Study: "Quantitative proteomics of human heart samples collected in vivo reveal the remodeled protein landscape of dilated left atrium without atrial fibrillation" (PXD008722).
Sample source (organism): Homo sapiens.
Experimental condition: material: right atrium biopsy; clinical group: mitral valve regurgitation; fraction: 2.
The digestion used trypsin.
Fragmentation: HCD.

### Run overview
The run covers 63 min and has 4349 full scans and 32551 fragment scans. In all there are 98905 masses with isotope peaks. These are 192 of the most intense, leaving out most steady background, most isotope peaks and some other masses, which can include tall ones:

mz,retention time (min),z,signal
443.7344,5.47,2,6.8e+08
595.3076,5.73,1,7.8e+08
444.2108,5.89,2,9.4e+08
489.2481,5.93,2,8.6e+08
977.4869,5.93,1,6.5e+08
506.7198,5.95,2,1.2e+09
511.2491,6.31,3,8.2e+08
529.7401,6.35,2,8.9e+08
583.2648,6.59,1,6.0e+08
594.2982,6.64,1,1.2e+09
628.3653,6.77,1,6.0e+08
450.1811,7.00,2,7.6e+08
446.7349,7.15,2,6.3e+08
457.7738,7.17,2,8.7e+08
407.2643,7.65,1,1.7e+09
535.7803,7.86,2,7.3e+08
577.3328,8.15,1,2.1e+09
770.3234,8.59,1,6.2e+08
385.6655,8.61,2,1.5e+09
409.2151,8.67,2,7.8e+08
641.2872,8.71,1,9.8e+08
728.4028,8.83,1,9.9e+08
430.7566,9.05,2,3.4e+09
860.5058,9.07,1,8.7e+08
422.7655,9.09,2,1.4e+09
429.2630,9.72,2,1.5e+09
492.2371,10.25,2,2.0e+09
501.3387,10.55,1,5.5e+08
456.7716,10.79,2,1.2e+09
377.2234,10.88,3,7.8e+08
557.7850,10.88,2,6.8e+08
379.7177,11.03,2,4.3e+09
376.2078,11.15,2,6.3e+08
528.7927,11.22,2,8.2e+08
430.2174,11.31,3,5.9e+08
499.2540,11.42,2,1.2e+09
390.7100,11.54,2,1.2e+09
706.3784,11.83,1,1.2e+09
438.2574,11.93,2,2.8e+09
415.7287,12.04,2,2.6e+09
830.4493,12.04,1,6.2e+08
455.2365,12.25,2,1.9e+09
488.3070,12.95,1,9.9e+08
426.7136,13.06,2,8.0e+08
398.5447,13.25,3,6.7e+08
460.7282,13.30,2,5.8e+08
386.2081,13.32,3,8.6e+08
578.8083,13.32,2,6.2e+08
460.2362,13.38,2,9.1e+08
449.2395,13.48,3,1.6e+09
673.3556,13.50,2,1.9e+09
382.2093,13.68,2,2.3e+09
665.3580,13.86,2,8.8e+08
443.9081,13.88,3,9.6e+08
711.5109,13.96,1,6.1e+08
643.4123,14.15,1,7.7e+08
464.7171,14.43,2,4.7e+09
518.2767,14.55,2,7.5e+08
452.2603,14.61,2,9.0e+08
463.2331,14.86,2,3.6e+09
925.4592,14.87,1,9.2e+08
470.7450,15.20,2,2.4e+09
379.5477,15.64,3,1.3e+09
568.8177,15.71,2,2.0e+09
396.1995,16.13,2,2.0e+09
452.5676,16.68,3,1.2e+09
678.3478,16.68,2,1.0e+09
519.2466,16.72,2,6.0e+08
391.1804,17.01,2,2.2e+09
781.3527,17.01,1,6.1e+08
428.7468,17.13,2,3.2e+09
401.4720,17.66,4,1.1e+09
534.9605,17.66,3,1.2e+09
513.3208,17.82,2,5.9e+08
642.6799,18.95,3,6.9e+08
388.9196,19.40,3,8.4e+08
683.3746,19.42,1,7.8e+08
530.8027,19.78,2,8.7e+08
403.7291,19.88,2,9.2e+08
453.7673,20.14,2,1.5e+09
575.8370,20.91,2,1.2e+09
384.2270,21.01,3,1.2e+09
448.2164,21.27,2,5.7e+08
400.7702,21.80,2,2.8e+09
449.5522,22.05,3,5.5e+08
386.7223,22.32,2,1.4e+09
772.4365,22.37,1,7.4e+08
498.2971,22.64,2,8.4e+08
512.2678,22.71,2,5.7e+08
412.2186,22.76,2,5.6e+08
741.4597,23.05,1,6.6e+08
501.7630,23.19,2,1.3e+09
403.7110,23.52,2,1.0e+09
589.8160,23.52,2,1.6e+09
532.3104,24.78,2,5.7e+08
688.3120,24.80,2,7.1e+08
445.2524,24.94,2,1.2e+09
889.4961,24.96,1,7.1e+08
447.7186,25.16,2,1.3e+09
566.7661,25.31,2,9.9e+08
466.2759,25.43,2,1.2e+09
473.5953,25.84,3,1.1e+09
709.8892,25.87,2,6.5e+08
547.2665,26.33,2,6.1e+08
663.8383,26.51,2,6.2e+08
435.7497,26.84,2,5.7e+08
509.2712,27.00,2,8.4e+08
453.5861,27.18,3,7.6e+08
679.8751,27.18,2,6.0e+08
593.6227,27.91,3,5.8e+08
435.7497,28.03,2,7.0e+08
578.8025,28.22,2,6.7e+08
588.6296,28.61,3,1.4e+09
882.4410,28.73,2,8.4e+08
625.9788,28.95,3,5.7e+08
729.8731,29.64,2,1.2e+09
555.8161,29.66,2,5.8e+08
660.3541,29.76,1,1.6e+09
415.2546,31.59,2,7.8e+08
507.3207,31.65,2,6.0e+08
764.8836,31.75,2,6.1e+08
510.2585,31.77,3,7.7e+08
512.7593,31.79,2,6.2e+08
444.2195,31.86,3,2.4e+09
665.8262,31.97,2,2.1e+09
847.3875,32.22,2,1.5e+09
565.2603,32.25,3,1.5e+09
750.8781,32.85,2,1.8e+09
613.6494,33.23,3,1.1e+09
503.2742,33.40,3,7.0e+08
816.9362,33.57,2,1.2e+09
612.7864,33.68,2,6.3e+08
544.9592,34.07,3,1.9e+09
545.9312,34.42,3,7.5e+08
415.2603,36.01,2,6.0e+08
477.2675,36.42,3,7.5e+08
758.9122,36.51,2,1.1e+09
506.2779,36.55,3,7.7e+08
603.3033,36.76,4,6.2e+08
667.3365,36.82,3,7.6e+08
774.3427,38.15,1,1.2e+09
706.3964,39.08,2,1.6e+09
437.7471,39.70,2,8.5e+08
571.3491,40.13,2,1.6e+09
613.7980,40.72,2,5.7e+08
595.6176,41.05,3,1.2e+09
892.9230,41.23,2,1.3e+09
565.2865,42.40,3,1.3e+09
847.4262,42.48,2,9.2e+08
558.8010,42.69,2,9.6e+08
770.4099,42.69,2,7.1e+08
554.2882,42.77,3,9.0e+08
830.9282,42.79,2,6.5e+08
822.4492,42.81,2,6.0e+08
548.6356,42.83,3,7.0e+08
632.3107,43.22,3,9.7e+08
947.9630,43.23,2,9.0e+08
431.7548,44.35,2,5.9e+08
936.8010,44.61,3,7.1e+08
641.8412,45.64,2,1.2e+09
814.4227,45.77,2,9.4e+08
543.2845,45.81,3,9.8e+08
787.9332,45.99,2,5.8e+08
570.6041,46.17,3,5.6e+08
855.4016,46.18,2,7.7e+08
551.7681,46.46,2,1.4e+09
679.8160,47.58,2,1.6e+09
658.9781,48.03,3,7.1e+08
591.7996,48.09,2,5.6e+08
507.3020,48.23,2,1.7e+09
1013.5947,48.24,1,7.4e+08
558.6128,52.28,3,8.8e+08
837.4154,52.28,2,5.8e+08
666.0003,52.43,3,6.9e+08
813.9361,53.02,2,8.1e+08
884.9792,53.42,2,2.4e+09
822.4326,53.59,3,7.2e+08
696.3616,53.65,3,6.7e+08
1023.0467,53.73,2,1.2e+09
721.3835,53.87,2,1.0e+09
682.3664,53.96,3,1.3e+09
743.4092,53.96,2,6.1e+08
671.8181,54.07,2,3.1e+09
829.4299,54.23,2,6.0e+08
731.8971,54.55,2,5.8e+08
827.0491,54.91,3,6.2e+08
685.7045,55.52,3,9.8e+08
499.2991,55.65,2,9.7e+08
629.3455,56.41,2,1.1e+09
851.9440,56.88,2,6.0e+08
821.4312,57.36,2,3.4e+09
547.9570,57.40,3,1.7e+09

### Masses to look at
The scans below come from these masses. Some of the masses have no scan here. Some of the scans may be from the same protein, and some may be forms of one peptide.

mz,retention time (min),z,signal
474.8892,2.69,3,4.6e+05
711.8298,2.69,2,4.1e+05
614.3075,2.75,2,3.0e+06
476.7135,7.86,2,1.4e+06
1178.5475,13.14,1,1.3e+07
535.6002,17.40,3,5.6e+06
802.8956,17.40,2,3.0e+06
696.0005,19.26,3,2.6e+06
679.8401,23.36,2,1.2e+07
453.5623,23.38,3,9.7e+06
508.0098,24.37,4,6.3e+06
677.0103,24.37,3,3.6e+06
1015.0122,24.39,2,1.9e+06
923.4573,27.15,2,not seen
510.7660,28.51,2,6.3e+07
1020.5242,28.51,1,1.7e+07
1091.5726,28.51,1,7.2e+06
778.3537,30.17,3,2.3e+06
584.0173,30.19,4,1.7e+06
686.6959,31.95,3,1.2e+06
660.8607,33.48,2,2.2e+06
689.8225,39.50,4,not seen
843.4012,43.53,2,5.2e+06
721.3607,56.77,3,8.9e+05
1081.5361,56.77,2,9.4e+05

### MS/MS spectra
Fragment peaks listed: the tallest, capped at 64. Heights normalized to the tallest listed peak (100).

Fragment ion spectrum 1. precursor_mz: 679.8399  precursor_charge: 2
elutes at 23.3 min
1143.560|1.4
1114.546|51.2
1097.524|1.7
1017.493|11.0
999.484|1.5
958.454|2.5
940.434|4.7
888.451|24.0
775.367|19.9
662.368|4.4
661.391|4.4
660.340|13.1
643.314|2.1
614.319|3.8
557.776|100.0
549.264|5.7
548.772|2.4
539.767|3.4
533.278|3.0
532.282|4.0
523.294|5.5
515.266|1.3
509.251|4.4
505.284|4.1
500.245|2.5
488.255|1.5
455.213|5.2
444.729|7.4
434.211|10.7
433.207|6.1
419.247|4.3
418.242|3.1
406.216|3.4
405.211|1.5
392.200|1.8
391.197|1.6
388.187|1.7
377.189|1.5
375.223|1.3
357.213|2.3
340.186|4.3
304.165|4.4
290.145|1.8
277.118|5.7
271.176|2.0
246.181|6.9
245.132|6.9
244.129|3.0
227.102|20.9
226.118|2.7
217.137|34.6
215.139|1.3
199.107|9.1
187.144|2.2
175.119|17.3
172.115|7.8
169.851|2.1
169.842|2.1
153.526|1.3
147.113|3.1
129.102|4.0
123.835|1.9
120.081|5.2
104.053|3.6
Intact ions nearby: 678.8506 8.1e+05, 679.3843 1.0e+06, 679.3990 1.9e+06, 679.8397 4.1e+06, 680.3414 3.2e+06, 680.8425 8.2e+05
Best candidate: MLPEIDQNKDR
Estimated probability: 99%
Source protein: Eukaryotic translation initiation factor 4 gamma 2 (EIF4G2, P78344)
Marked peaks:
y1+: 175.119
y2+: 290.145
y3+: 418.242
y4+: 532.282
y5+: 660.340
y6+: 775.367
y6++: 388.187
y7+: 888.451
y7++: 444.729
y8+: 1017.493
y8++: 509.251
y9+: 1114.546
y9++: 557.776
y10++: 614.319
b2+: 245.132
y5-NH3+: 643.314
y8-H2O+: 999.484
y8-H2O++: 500.245
y9-NH3+: 1097.524
y9-H2O++: 548.772
y9-NH3++: 549.264
a2+: 217.137
int PE-CO: 199.107
int PE: 227.102
int KD: 244.129
int LPE: 340.186
int PEID: 455.213
imm M: 104.053

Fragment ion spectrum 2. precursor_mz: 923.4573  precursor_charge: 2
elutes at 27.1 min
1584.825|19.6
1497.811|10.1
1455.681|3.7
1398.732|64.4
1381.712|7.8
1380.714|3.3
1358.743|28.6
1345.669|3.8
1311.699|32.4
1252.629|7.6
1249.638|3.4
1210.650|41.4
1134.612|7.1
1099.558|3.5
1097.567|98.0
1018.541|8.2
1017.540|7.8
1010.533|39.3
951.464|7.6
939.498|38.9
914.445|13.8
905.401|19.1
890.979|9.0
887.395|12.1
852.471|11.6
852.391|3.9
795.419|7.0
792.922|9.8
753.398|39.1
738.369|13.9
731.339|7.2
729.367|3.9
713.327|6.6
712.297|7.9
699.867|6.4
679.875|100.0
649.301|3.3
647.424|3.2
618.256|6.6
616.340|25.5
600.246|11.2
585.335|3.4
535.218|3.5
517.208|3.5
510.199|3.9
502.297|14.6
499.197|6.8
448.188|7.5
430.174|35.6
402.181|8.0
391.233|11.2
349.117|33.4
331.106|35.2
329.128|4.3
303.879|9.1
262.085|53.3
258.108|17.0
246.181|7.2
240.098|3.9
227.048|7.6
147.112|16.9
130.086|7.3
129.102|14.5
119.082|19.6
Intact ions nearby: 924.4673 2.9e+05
Best candidate: TC[Carbamidomethyl]SVSTLSASVHNGAQVK
Estimated probability: 99%
Source protein: Protein TANC1 (TANC1, Q9C0D5)
Marked peaks:
y1+: 147.112
y2+: 246.181
y5+: 502.297
y6+: 616.340
y7+: 753.398
y8+: 852.471
y9+: 939.498
y10+: 1010.533
y11+: 1097.567
y12+: 1210.650
y13+: 1311.699
y14+: 1398.732
y14++: 699.867
y15+: 1497.811
y16+: 1584.825
y16++: 792.922
b2+: 262.085
b3+: 349.117
b4+: 448.188
b5+: 535.218
y1-H2O+: 129.102
y1-NH3+: 130.086
y14-H2O+: 1380.714
y14-NH3+: 1381.712
b3-H2O+: 331.106
b4-H2O+: 430.174
b5-H2O+: 517.208
b6-H2O+: 618.256
b7-H2O+: 731.339
precursor-H2O++: 914.445

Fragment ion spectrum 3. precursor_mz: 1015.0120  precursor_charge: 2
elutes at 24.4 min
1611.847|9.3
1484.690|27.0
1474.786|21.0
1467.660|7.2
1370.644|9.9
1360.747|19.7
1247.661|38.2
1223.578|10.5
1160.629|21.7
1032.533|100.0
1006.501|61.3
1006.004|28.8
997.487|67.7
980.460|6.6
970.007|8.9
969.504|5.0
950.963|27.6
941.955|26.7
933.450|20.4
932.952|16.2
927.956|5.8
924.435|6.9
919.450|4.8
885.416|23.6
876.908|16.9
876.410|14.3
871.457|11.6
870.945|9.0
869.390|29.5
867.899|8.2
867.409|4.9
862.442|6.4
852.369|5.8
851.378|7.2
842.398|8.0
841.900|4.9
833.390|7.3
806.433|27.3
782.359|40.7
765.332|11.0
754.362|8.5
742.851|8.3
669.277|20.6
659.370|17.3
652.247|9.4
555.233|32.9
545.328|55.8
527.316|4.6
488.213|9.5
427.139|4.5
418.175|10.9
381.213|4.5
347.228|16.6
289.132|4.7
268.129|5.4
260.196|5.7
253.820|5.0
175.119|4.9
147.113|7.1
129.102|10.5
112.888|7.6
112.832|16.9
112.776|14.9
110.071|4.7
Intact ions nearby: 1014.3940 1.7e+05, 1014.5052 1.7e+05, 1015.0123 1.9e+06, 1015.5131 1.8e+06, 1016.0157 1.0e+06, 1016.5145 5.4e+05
Best candidate: KC[Carbamidomethyl]EHNLSKPEFNPTSIK
Estimated probability: 99%
Source protein: Dynactin subunit 4 (DCTN4, Q9UJW0)
Marked peaks:
y1+: 147.113
y2+: 260.196
y3+: 347.228
y5+: 545.328
y6+: 659.370
y7+: 806.433
y9+: 1032.533
y10+: 1160.629
y11+: 1247.661
y12+: 1360.747
y13+: 1474.786
y14+: 1611.847
y15++: 870.945
y16++: 950.963
b2+: 289.132
b3+: 418.175
b4+: 555.233
b5+: 669.277
b6+: 782.359
b7+: 869.390
b8+: 997.487
b10+: 1223.578
b11+: 1370.644
b12+: 1484.690
b12++: 742.851
b14++: 841.900
b15++: 885.416
b16++: 941.955
y1-H2O+: 129.102
y5-H2O+: 527.316
y15-NH3++: 862.442
b5-NH3+: 652.247
b6-NH3+: 765.332
b7-H2O+: 851.378
b7-NH3+: 852.369
b8-NH3+: 980.460
b12-NH3+: 1467.660
b14-NH3++: 833.390
b15-H2O++: 876.410
b15-NH3++: 876.908
b16-H2O++: 932.952
b16-NH3++: 933.450
a6+: 754.362
precursor-H2O++: 1006.004
precursor-NH3++: 1006.501
int C[Carbamidomethyl]EH: 427.139
int PEFN: 488.213
imm H: 110.071
b14++ 13C: 842.398

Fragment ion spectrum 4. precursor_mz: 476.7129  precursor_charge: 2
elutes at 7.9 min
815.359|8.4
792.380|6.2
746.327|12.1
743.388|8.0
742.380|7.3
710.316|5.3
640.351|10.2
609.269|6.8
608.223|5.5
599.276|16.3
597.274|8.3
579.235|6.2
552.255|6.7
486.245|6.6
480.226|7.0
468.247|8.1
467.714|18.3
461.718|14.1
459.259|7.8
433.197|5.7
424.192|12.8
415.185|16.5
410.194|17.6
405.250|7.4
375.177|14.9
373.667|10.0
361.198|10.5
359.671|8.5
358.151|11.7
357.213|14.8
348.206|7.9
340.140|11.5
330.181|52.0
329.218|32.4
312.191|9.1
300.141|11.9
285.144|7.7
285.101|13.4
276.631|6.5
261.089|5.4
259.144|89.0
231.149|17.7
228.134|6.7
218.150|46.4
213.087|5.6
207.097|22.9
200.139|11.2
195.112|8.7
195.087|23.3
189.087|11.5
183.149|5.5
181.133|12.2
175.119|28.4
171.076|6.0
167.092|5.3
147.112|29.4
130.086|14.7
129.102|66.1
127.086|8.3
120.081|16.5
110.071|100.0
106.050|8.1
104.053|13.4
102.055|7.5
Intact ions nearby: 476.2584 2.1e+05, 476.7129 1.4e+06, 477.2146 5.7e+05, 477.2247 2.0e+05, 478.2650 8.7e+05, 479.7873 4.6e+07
Best candidate: HGYKMETS
Estimated probability: 99%
Source protein: 26S proteasome complex subunit SEM1 (SEM1, P60896)
Marked peaks:
y1+: 106.050
y2+: 207.097
y7+: 815.359
b2+: 195.087
b3+: 358.151
b4+: 486.245
b6+: 746.327
b6++: 373.667
b7++: 424.192
y2-H2O+: 189.087
b3-H2O+: 340.140
b5-H2O+: 599.276
b5-H2O++: 300.141
b7-H2O++: 415.185
a2+: 167.092
int GYKM: 480.226
imm E: 102.055
imm M: 104.053
imm H: 110.071

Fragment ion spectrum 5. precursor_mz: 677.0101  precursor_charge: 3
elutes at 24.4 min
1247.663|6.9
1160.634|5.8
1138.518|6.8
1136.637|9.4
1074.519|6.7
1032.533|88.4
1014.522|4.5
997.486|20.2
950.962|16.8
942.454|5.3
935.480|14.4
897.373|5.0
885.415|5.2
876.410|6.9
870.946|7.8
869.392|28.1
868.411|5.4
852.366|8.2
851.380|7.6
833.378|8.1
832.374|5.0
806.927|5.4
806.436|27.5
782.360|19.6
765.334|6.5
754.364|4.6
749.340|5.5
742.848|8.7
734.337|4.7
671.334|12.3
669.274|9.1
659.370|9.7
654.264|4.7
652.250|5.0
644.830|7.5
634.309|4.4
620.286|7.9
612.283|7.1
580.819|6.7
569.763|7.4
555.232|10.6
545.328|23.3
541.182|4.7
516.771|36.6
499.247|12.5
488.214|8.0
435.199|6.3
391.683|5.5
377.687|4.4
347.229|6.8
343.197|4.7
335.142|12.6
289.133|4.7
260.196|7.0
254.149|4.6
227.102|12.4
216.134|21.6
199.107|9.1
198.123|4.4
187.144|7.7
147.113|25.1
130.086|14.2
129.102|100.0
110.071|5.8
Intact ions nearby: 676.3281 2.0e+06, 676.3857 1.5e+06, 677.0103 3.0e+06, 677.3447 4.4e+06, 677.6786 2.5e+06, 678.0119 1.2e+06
Same neutral mass as scan 3, at another charge and at about the same time. Shared peaks include that scan's y5+, y6+, y7+, y9+, y10+, y11+, y15++ and y16++.
Best candidate: KC[Carbamidomethyl]EHNLSKPEFNPTSIK
Estimated probability: 99%
Source protein: Dynactin subunit 4 (DCTN4, Q9UJW0)
Marked peaks:
y1+: 147.113
y2+: 260.196
y3+: 347.229
y5+: 545.328
y6+: 659.370
y7+: 806.436
y8+: 935.480
y9+: 1032.533
y9++: 516.771
y10+: 1160.634
y10++: 580.819
y11+: 1247.663
y15++: 870.946
y16++: 950.962
y16+++: 634.309
b2+: 289.133
b4+: 555.232
b5+: 669.274
b5++: 335.142
b6+: 782.360
b6++: 391.683
b7+: 869.392
b7++: 435.199
b8+: 997.486
b8++: 499.247
b12++: 742.848
b15++: 885.415
y1-H2O+: 129.102
y1-NH3+: 130.086
y9-H2O+: 1014.522
y16-NH3++: 942.454
b5-NH3+: 652.250
b6-NH3+: 765.334
b7-H2O+: 851.380
b7-NH3+: 852.366
b12-NH3++: 734.337
b14-NH3++: 833.378
b15-H2O++: 876.410
a6+: 754.364
precursor-NH3+++: 671.334
int SK-H2O: 198.123
int PT: 199.107
int SK: 216.134
int PE: 227.102
int PEFN: 488.214
int C[Carbamidomethyl]EHN: 541.182
imm H: 110.071

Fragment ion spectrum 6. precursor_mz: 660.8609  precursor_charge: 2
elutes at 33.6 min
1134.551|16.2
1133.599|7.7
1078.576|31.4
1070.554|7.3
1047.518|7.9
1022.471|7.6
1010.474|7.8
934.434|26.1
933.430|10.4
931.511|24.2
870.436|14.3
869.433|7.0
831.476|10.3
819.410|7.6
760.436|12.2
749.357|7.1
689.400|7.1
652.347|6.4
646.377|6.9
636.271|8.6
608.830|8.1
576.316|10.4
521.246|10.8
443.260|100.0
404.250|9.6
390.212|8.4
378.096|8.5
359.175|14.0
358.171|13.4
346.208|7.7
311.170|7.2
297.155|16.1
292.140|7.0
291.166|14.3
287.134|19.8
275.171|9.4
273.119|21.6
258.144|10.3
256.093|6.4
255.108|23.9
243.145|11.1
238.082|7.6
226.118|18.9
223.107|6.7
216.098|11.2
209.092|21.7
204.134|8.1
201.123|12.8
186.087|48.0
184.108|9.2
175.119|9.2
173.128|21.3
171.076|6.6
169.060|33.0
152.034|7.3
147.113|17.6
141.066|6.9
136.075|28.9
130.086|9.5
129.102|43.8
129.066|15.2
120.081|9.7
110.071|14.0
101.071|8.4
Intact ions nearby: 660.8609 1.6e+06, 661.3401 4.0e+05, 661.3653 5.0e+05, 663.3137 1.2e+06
Best candidate: NKFGEVLEISGK
Estimated probability: 99%
Source protein: Phosducin-like protein 3 (PDCL3, Q9H2J4)
Marked peaks:
y1+: 147.113
y2+: 204.134
y3+: 291.166
y4+: 404.250
y6+: 646.377
y9+: 931.511
y10+: 1078.576
b2+: 243.145
b3+: 390.212
y1-H2O+: 129.102
y1-NH3+: 130.086
b2-NH3+: 226.118
precursor-NH3++: 652.347
imm F: 120.081

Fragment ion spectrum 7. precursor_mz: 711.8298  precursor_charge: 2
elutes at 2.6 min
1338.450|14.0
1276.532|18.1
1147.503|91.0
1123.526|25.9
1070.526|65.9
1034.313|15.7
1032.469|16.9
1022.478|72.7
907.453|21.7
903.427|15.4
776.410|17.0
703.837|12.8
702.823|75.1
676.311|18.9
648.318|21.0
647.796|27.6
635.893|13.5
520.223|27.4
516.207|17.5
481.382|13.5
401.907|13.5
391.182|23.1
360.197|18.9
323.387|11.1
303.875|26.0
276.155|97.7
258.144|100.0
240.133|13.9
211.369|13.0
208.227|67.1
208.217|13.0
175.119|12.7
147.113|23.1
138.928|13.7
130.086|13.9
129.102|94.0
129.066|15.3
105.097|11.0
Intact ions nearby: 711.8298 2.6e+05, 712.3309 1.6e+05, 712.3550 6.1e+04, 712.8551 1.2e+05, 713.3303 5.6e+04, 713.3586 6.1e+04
Best candidate: AGGNTDMKKEDEK
Estimated probability: 99%
Source protein: Leiomodin-1 (LMOD1, P29536)
Marked peaks:
y1+: 147.113
y2+: 276.155
y3+: 391.182
y4+: 520.223
y5+: 648.318
y6+: 776.410
y7+: 907.453
y8+: 1022.478
y9+: 1123.526
y11++: 647.796
y12++: 676.311
b2+: 129.066
b6+: 516.207
b9+: 903.427
b10+: 1032.469
b11+: 1147.503
b12+: 1276.532
y1-H2O+: 129.102
y1-NH3+: 130.086
y2-H2O+: 258.144
precursor-H2O++: 702.823

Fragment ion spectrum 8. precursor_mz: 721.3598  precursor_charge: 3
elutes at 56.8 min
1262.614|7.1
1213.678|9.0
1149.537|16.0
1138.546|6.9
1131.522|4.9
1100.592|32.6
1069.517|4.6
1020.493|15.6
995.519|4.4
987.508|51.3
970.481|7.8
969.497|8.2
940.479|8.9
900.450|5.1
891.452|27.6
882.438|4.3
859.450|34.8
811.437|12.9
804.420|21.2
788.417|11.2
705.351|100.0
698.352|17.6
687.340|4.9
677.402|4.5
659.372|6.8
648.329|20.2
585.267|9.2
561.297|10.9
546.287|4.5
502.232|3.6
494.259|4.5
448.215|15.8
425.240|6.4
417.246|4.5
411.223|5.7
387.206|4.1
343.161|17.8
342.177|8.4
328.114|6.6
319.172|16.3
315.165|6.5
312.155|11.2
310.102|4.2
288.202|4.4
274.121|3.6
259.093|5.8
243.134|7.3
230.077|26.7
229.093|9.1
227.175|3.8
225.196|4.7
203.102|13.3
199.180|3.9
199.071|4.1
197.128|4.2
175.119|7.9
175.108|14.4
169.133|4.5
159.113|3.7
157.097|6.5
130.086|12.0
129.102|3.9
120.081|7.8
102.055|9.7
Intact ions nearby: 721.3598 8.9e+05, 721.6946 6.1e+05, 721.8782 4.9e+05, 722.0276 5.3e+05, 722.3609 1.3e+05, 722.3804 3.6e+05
Best candidate: TTPVDLC[Carbamidomethyl]LLEESVGSLEGSR
Estimated probability: 99%
Source protein: Protein mono-ADP-ribosyltransferase PARP4 (PARP4, Q9UKK3)
Marked peaks:
y1+: 175.119
y3+: 319.172
y4+: 448.215
y5+: 561.297
y6+: 648.329
y7+: 705.351
y8+: 804.420
y9+: 891.452
y10+: 1020.493
y11+: 1149.537
y12+: 1262.614
b2+: 203.102
b8+: 900.450
y7-H2O+: 687.340
y10-NH3++: 502.232
y11-H2O+: 1131.522
b9-H2O+: 995.519
a2+: 175.108
int VG-CO: 129.102
int VG: 157.097
int PV-CO: 169.133
int PV: 197.128
int LL-CO: 199.180
int LL: 227.175
int LE: 243.134
int EE: 259.093
int LC[Carbamidomethyl]: 274.121
int PVD: 312.155
int LC[Carbamidomethyl]L: 387.206
int PVDL: 425.240
int PVDLC[Carbamidomethyl]: 585.267
int PVDLC[Carbamidomethyl]L: 698.352
imm E: 102.055

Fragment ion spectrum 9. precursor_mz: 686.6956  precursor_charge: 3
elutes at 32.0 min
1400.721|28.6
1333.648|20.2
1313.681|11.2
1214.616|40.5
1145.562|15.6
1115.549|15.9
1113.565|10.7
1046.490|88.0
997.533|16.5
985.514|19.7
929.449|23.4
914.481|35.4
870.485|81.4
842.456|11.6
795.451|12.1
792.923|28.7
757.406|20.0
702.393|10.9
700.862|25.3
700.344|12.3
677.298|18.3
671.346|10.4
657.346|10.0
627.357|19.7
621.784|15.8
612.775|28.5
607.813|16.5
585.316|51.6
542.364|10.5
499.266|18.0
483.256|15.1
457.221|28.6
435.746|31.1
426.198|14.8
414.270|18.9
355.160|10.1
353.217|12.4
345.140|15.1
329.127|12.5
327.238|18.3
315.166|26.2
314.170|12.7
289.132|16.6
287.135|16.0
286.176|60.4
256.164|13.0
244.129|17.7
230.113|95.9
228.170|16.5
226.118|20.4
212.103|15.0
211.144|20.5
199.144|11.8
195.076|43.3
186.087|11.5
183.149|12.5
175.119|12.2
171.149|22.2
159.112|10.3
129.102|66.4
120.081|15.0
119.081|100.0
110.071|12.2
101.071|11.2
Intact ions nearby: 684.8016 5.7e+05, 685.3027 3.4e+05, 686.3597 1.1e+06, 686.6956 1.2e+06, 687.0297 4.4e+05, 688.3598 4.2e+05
Best candidate: TQGSVALSVTQDPAC[Carbamidomethyl]KKPLG with an M+1 precursor
Estimated probability: 99%
Source protein: 3-hydroxyanthranilate 3,4-dioxygenase (HAAO, P46952)
Marked peaks:
y3+: 286.176
y4+: 414.270
y5+: 542.364
y6+: 702.393
y8+: 870.485
y8++: 435.746
y9+: 985.514
y10+: 1113.565
y11+: 1214.616
y11++: 607.813
y12+: 1313.681
y13+: 1400.721
y13++: 700.862
y14++: 757.406
y15++: 792.923
y16++: 842.456
y18++: 914.481
b2+: 230.113
b3+: 287.135
b2-H2O+: 212.103
int GSV-H2O: 226.118
int GSV: 244.129
int GSVA: 315.166
int PAC[Carbamidomethyl]: 329.127
int TQD: 345.140
int PAC[Carbamidomethyl]K: 457.221
int PAC[Carbamidomethyl]KK: 585.316
imm Q: 101.071

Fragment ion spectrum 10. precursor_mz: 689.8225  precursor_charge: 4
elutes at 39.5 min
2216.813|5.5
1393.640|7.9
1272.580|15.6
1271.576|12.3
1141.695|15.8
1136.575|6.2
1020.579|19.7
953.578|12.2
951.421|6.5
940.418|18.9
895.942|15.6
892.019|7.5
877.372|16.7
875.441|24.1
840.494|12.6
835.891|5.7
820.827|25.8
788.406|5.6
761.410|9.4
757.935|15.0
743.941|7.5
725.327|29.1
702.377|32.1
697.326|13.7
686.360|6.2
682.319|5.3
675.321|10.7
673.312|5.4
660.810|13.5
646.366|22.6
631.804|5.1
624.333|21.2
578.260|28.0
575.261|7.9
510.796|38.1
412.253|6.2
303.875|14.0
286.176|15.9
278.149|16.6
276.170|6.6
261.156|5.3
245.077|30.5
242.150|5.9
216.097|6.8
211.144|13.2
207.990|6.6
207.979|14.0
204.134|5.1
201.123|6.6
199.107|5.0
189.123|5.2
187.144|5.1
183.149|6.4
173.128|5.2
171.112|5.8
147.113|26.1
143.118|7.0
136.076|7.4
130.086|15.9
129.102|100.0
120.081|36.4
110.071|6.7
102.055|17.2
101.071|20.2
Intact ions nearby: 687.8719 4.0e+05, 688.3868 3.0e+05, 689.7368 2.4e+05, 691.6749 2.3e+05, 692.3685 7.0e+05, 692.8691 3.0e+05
Best candidate: SNQLFNGHGGHIMPPTQSQFGEMGGK
Estimated probability: 90%
Source protein: Eukaryotic translation initiation factor 4 gamma 2 (EIF4G2, P78344)
Marked peaks:
y1+: 147.113
y2+: 204.134
y3+: 261.156
y6+: 578.260
y7+: 725.327
y9+: 940.418
y13++: 682.319
b11++: 575.261
b12++: 631.804
b13+: 1393.640
b13++: 697.326
y1-H2O+: 129.102
y1-NH3+: 130.086
y13-H2O++: 673.312
b16-H2O++: 835.891
imm Q: 101.071
imm E: 102.055
imm H: 110.071
imm F: 120.081

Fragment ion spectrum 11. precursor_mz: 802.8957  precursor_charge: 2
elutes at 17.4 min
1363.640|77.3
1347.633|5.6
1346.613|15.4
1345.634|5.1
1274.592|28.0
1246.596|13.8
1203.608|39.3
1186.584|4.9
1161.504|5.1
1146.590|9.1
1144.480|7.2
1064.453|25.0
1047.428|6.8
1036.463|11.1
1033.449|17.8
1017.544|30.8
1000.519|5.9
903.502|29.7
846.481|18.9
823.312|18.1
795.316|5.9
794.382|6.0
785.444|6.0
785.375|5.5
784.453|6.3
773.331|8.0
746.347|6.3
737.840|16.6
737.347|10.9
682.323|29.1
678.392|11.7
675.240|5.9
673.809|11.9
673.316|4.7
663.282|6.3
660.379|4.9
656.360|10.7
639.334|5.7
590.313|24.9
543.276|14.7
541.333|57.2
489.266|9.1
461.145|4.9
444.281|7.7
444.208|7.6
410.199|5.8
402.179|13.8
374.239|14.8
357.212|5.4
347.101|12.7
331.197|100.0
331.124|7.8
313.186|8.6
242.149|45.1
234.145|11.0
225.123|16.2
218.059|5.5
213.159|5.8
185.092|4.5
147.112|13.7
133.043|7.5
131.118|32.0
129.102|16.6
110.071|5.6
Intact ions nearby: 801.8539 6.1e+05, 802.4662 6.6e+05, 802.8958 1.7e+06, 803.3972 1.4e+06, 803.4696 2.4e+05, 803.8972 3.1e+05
Best candidate: LQC[Carbamidomethyl]GENGPAHPLPSK
Estimated probability: 99%
Source protein: Protein TANC1 (TANC1, Q9C0D5)
Marked peaks:
y1+: 147.112
y2+: 234.145
y3+: 331.197
y4+: 444.281
y5+: 541.333
y6+: 678.392
y8+: 846.481
y9+: 903.502
y10+: 1017.544
y11+: 1146.590
y12+: 1203.608
y13+: 1363.640
y13++: 682.323
y14++: 746.347
b2+: 242.149
b3+: 402.179
b10+: 1064.453
b11+: 1161.504
b12+: 1274.592
y1-H2O+: 129.102
y3-H2O+: 313.186
y6-H2O+: 660.379
y10-NH3+: 1000.519
y12-NH3+: 1186.584
y13-H2O+: 1345.634
y13-NH3+: 1346.613
y13-H2O++: 673.316
y13-NH3++: 673.809
y14-H2O++: 737.347
y14-NH3++: 737.840
b2-NH3+: 225.123
b10-NH3+: 1047.428
b11-NH3+: 1144.480
a10+: 1036.463
a12+: 1246.596
precursor-NH3++: 794.382
int PS: 185.092
int C[Carbamidomethyl]G: 218.059
int C[Carbamidomethyl]GE: 347.101
int C[Carbamidomethyl]GEN: 461.145
imm H: 110.071
imm C(cam): 133.043

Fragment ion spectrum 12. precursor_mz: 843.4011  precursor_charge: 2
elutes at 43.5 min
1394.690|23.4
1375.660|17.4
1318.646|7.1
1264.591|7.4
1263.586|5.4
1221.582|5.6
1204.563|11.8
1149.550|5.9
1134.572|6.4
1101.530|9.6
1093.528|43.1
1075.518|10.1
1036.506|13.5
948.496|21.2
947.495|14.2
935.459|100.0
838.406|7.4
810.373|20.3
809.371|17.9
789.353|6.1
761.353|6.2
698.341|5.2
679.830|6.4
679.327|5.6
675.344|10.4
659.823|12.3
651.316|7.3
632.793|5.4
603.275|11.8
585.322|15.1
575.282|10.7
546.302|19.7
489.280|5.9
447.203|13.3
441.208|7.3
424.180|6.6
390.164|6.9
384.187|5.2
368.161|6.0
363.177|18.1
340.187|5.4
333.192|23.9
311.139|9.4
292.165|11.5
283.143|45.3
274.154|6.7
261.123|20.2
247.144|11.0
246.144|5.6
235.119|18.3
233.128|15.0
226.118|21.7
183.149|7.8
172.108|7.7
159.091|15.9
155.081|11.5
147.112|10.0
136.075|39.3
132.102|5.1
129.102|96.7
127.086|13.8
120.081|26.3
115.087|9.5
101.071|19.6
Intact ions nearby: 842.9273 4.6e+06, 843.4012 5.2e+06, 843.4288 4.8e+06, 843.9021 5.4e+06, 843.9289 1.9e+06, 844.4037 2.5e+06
Best candidate: FYGPQGTPYEGGVWK
Estimated probability: 99%
Source protein: Ubiquitin-conjugating enzyme E2 H (UBE2H, P62256)
Marked peaks:
y1+: 147.112
y2+: 333.192
y4+: 489.280
y5+: 546.302
y6+: 675.344
y7+: 838.406
y8+: 935.459
y9+: 1036.506
y10+: 1093.528
y11+: 1221.582
y12+: 1318.646
y12++: 659.823
y13+: 1375.660
b2+: 311.139
b3+: 368.161
y1-H2O+: 129.102
y10-H2O+: 1075.518
y11-NH3+: 1204.563
y13-H2O++: 679.327
y14-NH3++: 761.353
b4-H2O+: 447.203
a2+: 283.143
int GP-CO: 127.086
int GP: 155.081
int PQ: 226.118
int PY-CO: 233.128
int PY: 261.123
int PQGT: 384.187
int PYE: 390.164
int PYEGGV: 603.275
imm Q: 101.071
imm F: 120.081
imm Y: 136.075
imm W: 159.091
y13-H2O++ 13C: 679.830

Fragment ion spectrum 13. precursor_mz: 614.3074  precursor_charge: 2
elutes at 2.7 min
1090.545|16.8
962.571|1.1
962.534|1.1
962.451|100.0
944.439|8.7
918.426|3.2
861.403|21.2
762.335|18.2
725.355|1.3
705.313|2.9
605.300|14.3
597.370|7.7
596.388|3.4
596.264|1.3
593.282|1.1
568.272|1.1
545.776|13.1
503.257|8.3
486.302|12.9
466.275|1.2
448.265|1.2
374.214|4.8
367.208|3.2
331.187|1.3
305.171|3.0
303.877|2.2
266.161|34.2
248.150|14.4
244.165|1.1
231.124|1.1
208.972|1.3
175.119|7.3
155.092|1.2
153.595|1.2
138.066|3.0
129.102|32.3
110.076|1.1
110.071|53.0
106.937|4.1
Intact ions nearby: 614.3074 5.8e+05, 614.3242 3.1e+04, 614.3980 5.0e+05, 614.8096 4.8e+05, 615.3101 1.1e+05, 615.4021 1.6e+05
Best candidate: HKTVGSDEAQR
Estimated probability: 99%
Source protein: Succinate dehydrogenase assembly factor 3, mitochondrial (SDHAF3, Q9NRP4)
Marked peaks:
y1+: 175.119
y3+: 374.214
y4+: 503.257
y6+: 705.313
y7+: 762.335
y8+: 861.403
y9+: 962.451
y10+: 1090.545
y10++: 545.776
b2+: 266.161
b3+: 367.208
b4+: 466.275
b7+: 725.355
y9-H2O+: 944.439
b2-H2O+: 248.150
b4-H2O+: 448.265
precursor-H2O++: 605.300
imm H: 110.071

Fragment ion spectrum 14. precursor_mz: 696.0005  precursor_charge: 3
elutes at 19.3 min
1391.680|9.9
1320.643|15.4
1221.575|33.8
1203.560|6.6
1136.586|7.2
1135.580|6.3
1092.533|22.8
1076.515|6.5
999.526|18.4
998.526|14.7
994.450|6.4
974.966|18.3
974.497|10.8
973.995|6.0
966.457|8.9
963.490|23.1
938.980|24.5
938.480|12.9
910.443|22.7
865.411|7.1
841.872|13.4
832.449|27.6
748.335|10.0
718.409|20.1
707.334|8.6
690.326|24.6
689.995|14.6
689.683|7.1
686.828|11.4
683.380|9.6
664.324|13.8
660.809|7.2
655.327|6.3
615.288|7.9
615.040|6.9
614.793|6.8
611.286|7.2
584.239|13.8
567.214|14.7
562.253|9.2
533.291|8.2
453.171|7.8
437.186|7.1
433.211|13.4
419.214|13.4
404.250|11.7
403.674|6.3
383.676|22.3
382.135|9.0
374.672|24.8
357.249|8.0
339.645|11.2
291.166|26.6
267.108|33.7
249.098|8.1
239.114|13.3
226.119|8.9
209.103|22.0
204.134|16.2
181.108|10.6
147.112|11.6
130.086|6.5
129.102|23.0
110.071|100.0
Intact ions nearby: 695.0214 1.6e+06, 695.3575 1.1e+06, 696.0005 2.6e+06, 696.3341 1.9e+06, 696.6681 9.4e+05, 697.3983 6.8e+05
Best candidate: HEDANKAVEEMNGKEISGK
Estimated probability: 99%
Source protein: Polyadenylate-binding protein 4 (PABPC4, Q13310)
Marked peaks:
y1+: 147.112
y2+: 204.134
y3+: 291.166
y4+: 404.250
y5+: 533.291
y7+: 718.409
y8+: 832.449
y9+: 963.490
y10+: 1092.533
y11+: 1221.575
y11++: 611.286
y12+: 1320.643
y13+: 1391.680
y17++: 910.443
y18++: 974.966
b2+: 267.108
b3+: 382.135
b4+: 453.171
b5+: 567.214
b7++: 383.676
b8+: 865.411
b8++: 433.211
b9+: 994.450
b10++: 562.253
b15++: 841.872
y1-H2O+: 129.102
y1-NH3+: 130.086
y11-H2O+: 1203.560
y18-NH3++: 966.457
b2-H2O+: 249.098
b6-NH3++: 339.645
b7-H2O+: 748.335
b7-H2O++: 374.672
a2+: 239.114
precursor-H2O+++: 689.995
precursor-NH3+++: 690.326
imm H: 110.071

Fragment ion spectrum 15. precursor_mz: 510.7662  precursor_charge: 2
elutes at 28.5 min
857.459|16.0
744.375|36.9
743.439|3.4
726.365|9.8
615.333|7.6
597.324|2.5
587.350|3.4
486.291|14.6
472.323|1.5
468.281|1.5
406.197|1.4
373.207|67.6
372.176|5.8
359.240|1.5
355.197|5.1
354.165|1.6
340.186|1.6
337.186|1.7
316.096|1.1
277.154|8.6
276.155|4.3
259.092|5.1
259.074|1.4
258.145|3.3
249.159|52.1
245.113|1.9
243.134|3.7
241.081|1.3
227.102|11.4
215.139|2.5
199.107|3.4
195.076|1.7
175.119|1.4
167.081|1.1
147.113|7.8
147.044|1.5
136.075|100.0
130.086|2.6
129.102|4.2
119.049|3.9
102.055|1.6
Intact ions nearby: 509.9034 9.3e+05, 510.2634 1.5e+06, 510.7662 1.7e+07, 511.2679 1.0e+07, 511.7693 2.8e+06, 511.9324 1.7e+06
Best candidate: YLEELPEK
Estimated probability: 99%
Source protein: Glutathione S-transferase Mu 1 (GSTM1, P09488) (or a close relative)
Marked peaks:
y1+: 147.113
y2+: 276.155
y3+: 373.207
y4+: 486.291
y5+: 615.333
y6+: 744.375
y7+: 857.459
b2+: 277.154
b3+: 406.197
y1-H2O+: 129.102
y1-NH3+: 130.086
y2-H2O+: 258.145
y3-H2O+: 355.197
y4-H2O+: 468.281
y5-H2O+: 597.324
y6-H2O+: 726.365
a2+: 249.159
int PE-CO: 199.107
int LE-CO: 215.139
int PE: 227.102
int EE-H2O: 241.081
int LE: 243.134
int EE: 259.092
int ELP: 340.186
int LEE-H2O: 354.165
int LEE: 372.176
imm E: 102.055
imm Y: 136.075

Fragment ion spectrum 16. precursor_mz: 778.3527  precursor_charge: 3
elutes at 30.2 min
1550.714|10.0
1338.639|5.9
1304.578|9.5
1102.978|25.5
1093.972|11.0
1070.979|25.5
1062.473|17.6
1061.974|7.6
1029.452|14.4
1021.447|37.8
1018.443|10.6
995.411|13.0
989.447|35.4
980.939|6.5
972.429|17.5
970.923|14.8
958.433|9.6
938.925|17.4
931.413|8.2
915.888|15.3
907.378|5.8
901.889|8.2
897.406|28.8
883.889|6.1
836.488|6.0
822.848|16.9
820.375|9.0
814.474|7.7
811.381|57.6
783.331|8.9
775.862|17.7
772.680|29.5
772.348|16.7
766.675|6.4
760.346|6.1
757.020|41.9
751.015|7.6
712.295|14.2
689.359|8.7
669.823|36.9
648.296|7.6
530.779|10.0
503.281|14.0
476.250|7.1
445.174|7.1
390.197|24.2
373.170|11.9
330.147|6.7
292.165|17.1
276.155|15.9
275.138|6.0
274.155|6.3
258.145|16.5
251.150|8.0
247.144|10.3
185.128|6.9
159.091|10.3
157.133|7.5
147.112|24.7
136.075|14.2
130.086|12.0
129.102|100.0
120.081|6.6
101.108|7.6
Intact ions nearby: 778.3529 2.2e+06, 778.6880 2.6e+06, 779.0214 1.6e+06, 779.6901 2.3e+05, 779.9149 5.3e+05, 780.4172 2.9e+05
Best candidate: KYTM[Oxidation]GDAPDYDRSQWLNEK
Estimated probability: 99%
Source protein: Glutathione S-transferase Mu 1 (GSTM1, P09488) (or a close relative)
Marked peaks:
y1+: 147.112
y2+: 276.155
y3+: 390.197
y4+: 503.281
y5+: 689.359
y8++: 530.779
y10+: 1338.639
y10++: 669.823
y12+: 1550.714
y12++: 775.862
y13++: 811.381
y15++: 897.406
y16++: 970.923
y17++: 1021.447
y18++: 1102.978
b2+: 292.165
b6+: 712.295
b7+: 783.331
b9+: 995.411
b14++: 822.848
b15++: 915.888
b16++: 972.429
b17++: 1029.452
b18++: 1093.972
y1-H2O+: 129.102
y1-NH3+: 130.086
y2-H2O+: 258.145
y3-NH3+: 373.170
y16-CH4SO++: 938.925
y17-CH4SO++: 989.447
y18-CH4SO++: 1070.979
b2-H2O+: 274.155
b2-NH3+: 275.138
b4-CH4SO+: 476.250
b6-CH4SO+: 648.296
b9-CH4SO+: 931.413
b15-NH3++: 907.378
a1+: 101.108
precursor-CH4SO+++: 757.020
precursor-H2O+++: 772.348
precursor-NH3+++: 772.680
imm Y: 136.075
imm W: 159.091

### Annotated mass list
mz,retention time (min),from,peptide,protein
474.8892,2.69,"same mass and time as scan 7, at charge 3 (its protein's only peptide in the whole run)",AGGNTDMKKEDEK,LMOD1 (rests on one peptide)
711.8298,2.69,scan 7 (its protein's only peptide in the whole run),AGGNTDMKKEDEK,LMOD1 (rests on one peptide)
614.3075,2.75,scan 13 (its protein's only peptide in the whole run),HKTVGSDEAQR,SDHAF3 (rests on one peptide)
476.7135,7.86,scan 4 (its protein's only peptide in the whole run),HGYKMETS,SEM1 (rests on one peptide)
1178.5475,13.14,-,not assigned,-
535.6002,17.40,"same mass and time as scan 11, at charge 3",LQC[Carbamidomethyl]GENGPAHPLPSK,TANC1
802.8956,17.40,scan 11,LQC[Carbamidomethyl]GENGPAHPLPSK,TANC1
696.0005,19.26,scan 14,HEDANKAVEEMNGKEISGK,PABPC4
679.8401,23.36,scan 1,MLPEIDQNKDR,EIF4G2
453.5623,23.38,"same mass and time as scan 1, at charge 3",MLPEIDQNKDR,EIF4G2
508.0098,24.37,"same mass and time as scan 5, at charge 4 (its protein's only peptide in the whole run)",KC[Carbamidomethyl]EHNLSKPEFNPTSIK,DCTN4 (rests on one peptide)
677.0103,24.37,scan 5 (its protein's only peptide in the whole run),KC[Carbamidomethyl]EHNLSKPEFNPTSIK,DCTN4 (rests on one peptide)
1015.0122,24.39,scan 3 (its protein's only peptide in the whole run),KC[Carbamidomethyl]EHNLSKPEFNPTSIK,DCTN4 (rests on one peptide)
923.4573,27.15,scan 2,TC[Carbamidomethyl]SVSTLSASVHNGAQVK,TANC1
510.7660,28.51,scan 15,YLEELPEK,GSTM1 (or a close relative)
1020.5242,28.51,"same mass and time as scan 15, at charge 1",YLEELPEK,GSTM1 (or a close relative)
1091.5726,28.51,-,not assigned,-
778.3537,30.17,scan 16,KYTM[Oxidation]GDAPDYDRSQWLNEK,GSTM1 (or a close relative)
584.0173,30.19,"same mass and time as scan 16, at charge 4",KYTM[Oxidation]GDAPDYDRSQWLNEK,GSTM1 (or a close relative)
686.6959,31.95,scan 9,TQGSVALSVTQDPAC[Carbamidomethyl]KKPLG with an M+1 precursor,HAAO
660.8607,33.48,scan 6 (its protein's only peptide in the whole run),NKFGEVLEISGK,PDCL3 (rests on one peptide)
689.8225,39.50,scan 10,SNQLFNGHGGHIMPPTQSQFGEMGGK,EIF4G2
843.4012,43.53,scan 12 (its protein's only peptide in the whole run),FYGPQGTPYEGGVWK,UBE2H (rests on one peptide)
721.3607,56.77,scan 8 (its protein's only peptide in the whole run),TTPVDLC[Carbamidomethyl]LLEESVGSLEGSR,PARP4 (rests on one peptide)
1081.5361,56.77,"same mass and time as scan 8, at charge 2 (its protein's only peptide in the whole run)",TTPVDLC[Carbamidomethyl]LLEESVGSLEGSR,PARP4 (rests on one peptide)

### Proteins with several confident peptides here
- Scans 1 and 10: 2 peptides of Eukaryotic translation initiation factor 4 gamma 2 (EIF4G2, P78344). These scans cover residues 403-428 and 704-714 of its 907 residues.
- Scans 2 and 11: 2 peptides of Protein TANC1 (TANC1, Q9C0D5). These scans cover residues 1609-1623 and 1784-1801 of its 1861 residues.
- Scans 15 and 16: 2 peptides of Glutathione S-transferase Mu 1 (GSTM1, P09488). These scans cover residues 32-50 and 127-134 of its 218 residues. Each could also come from a close relative.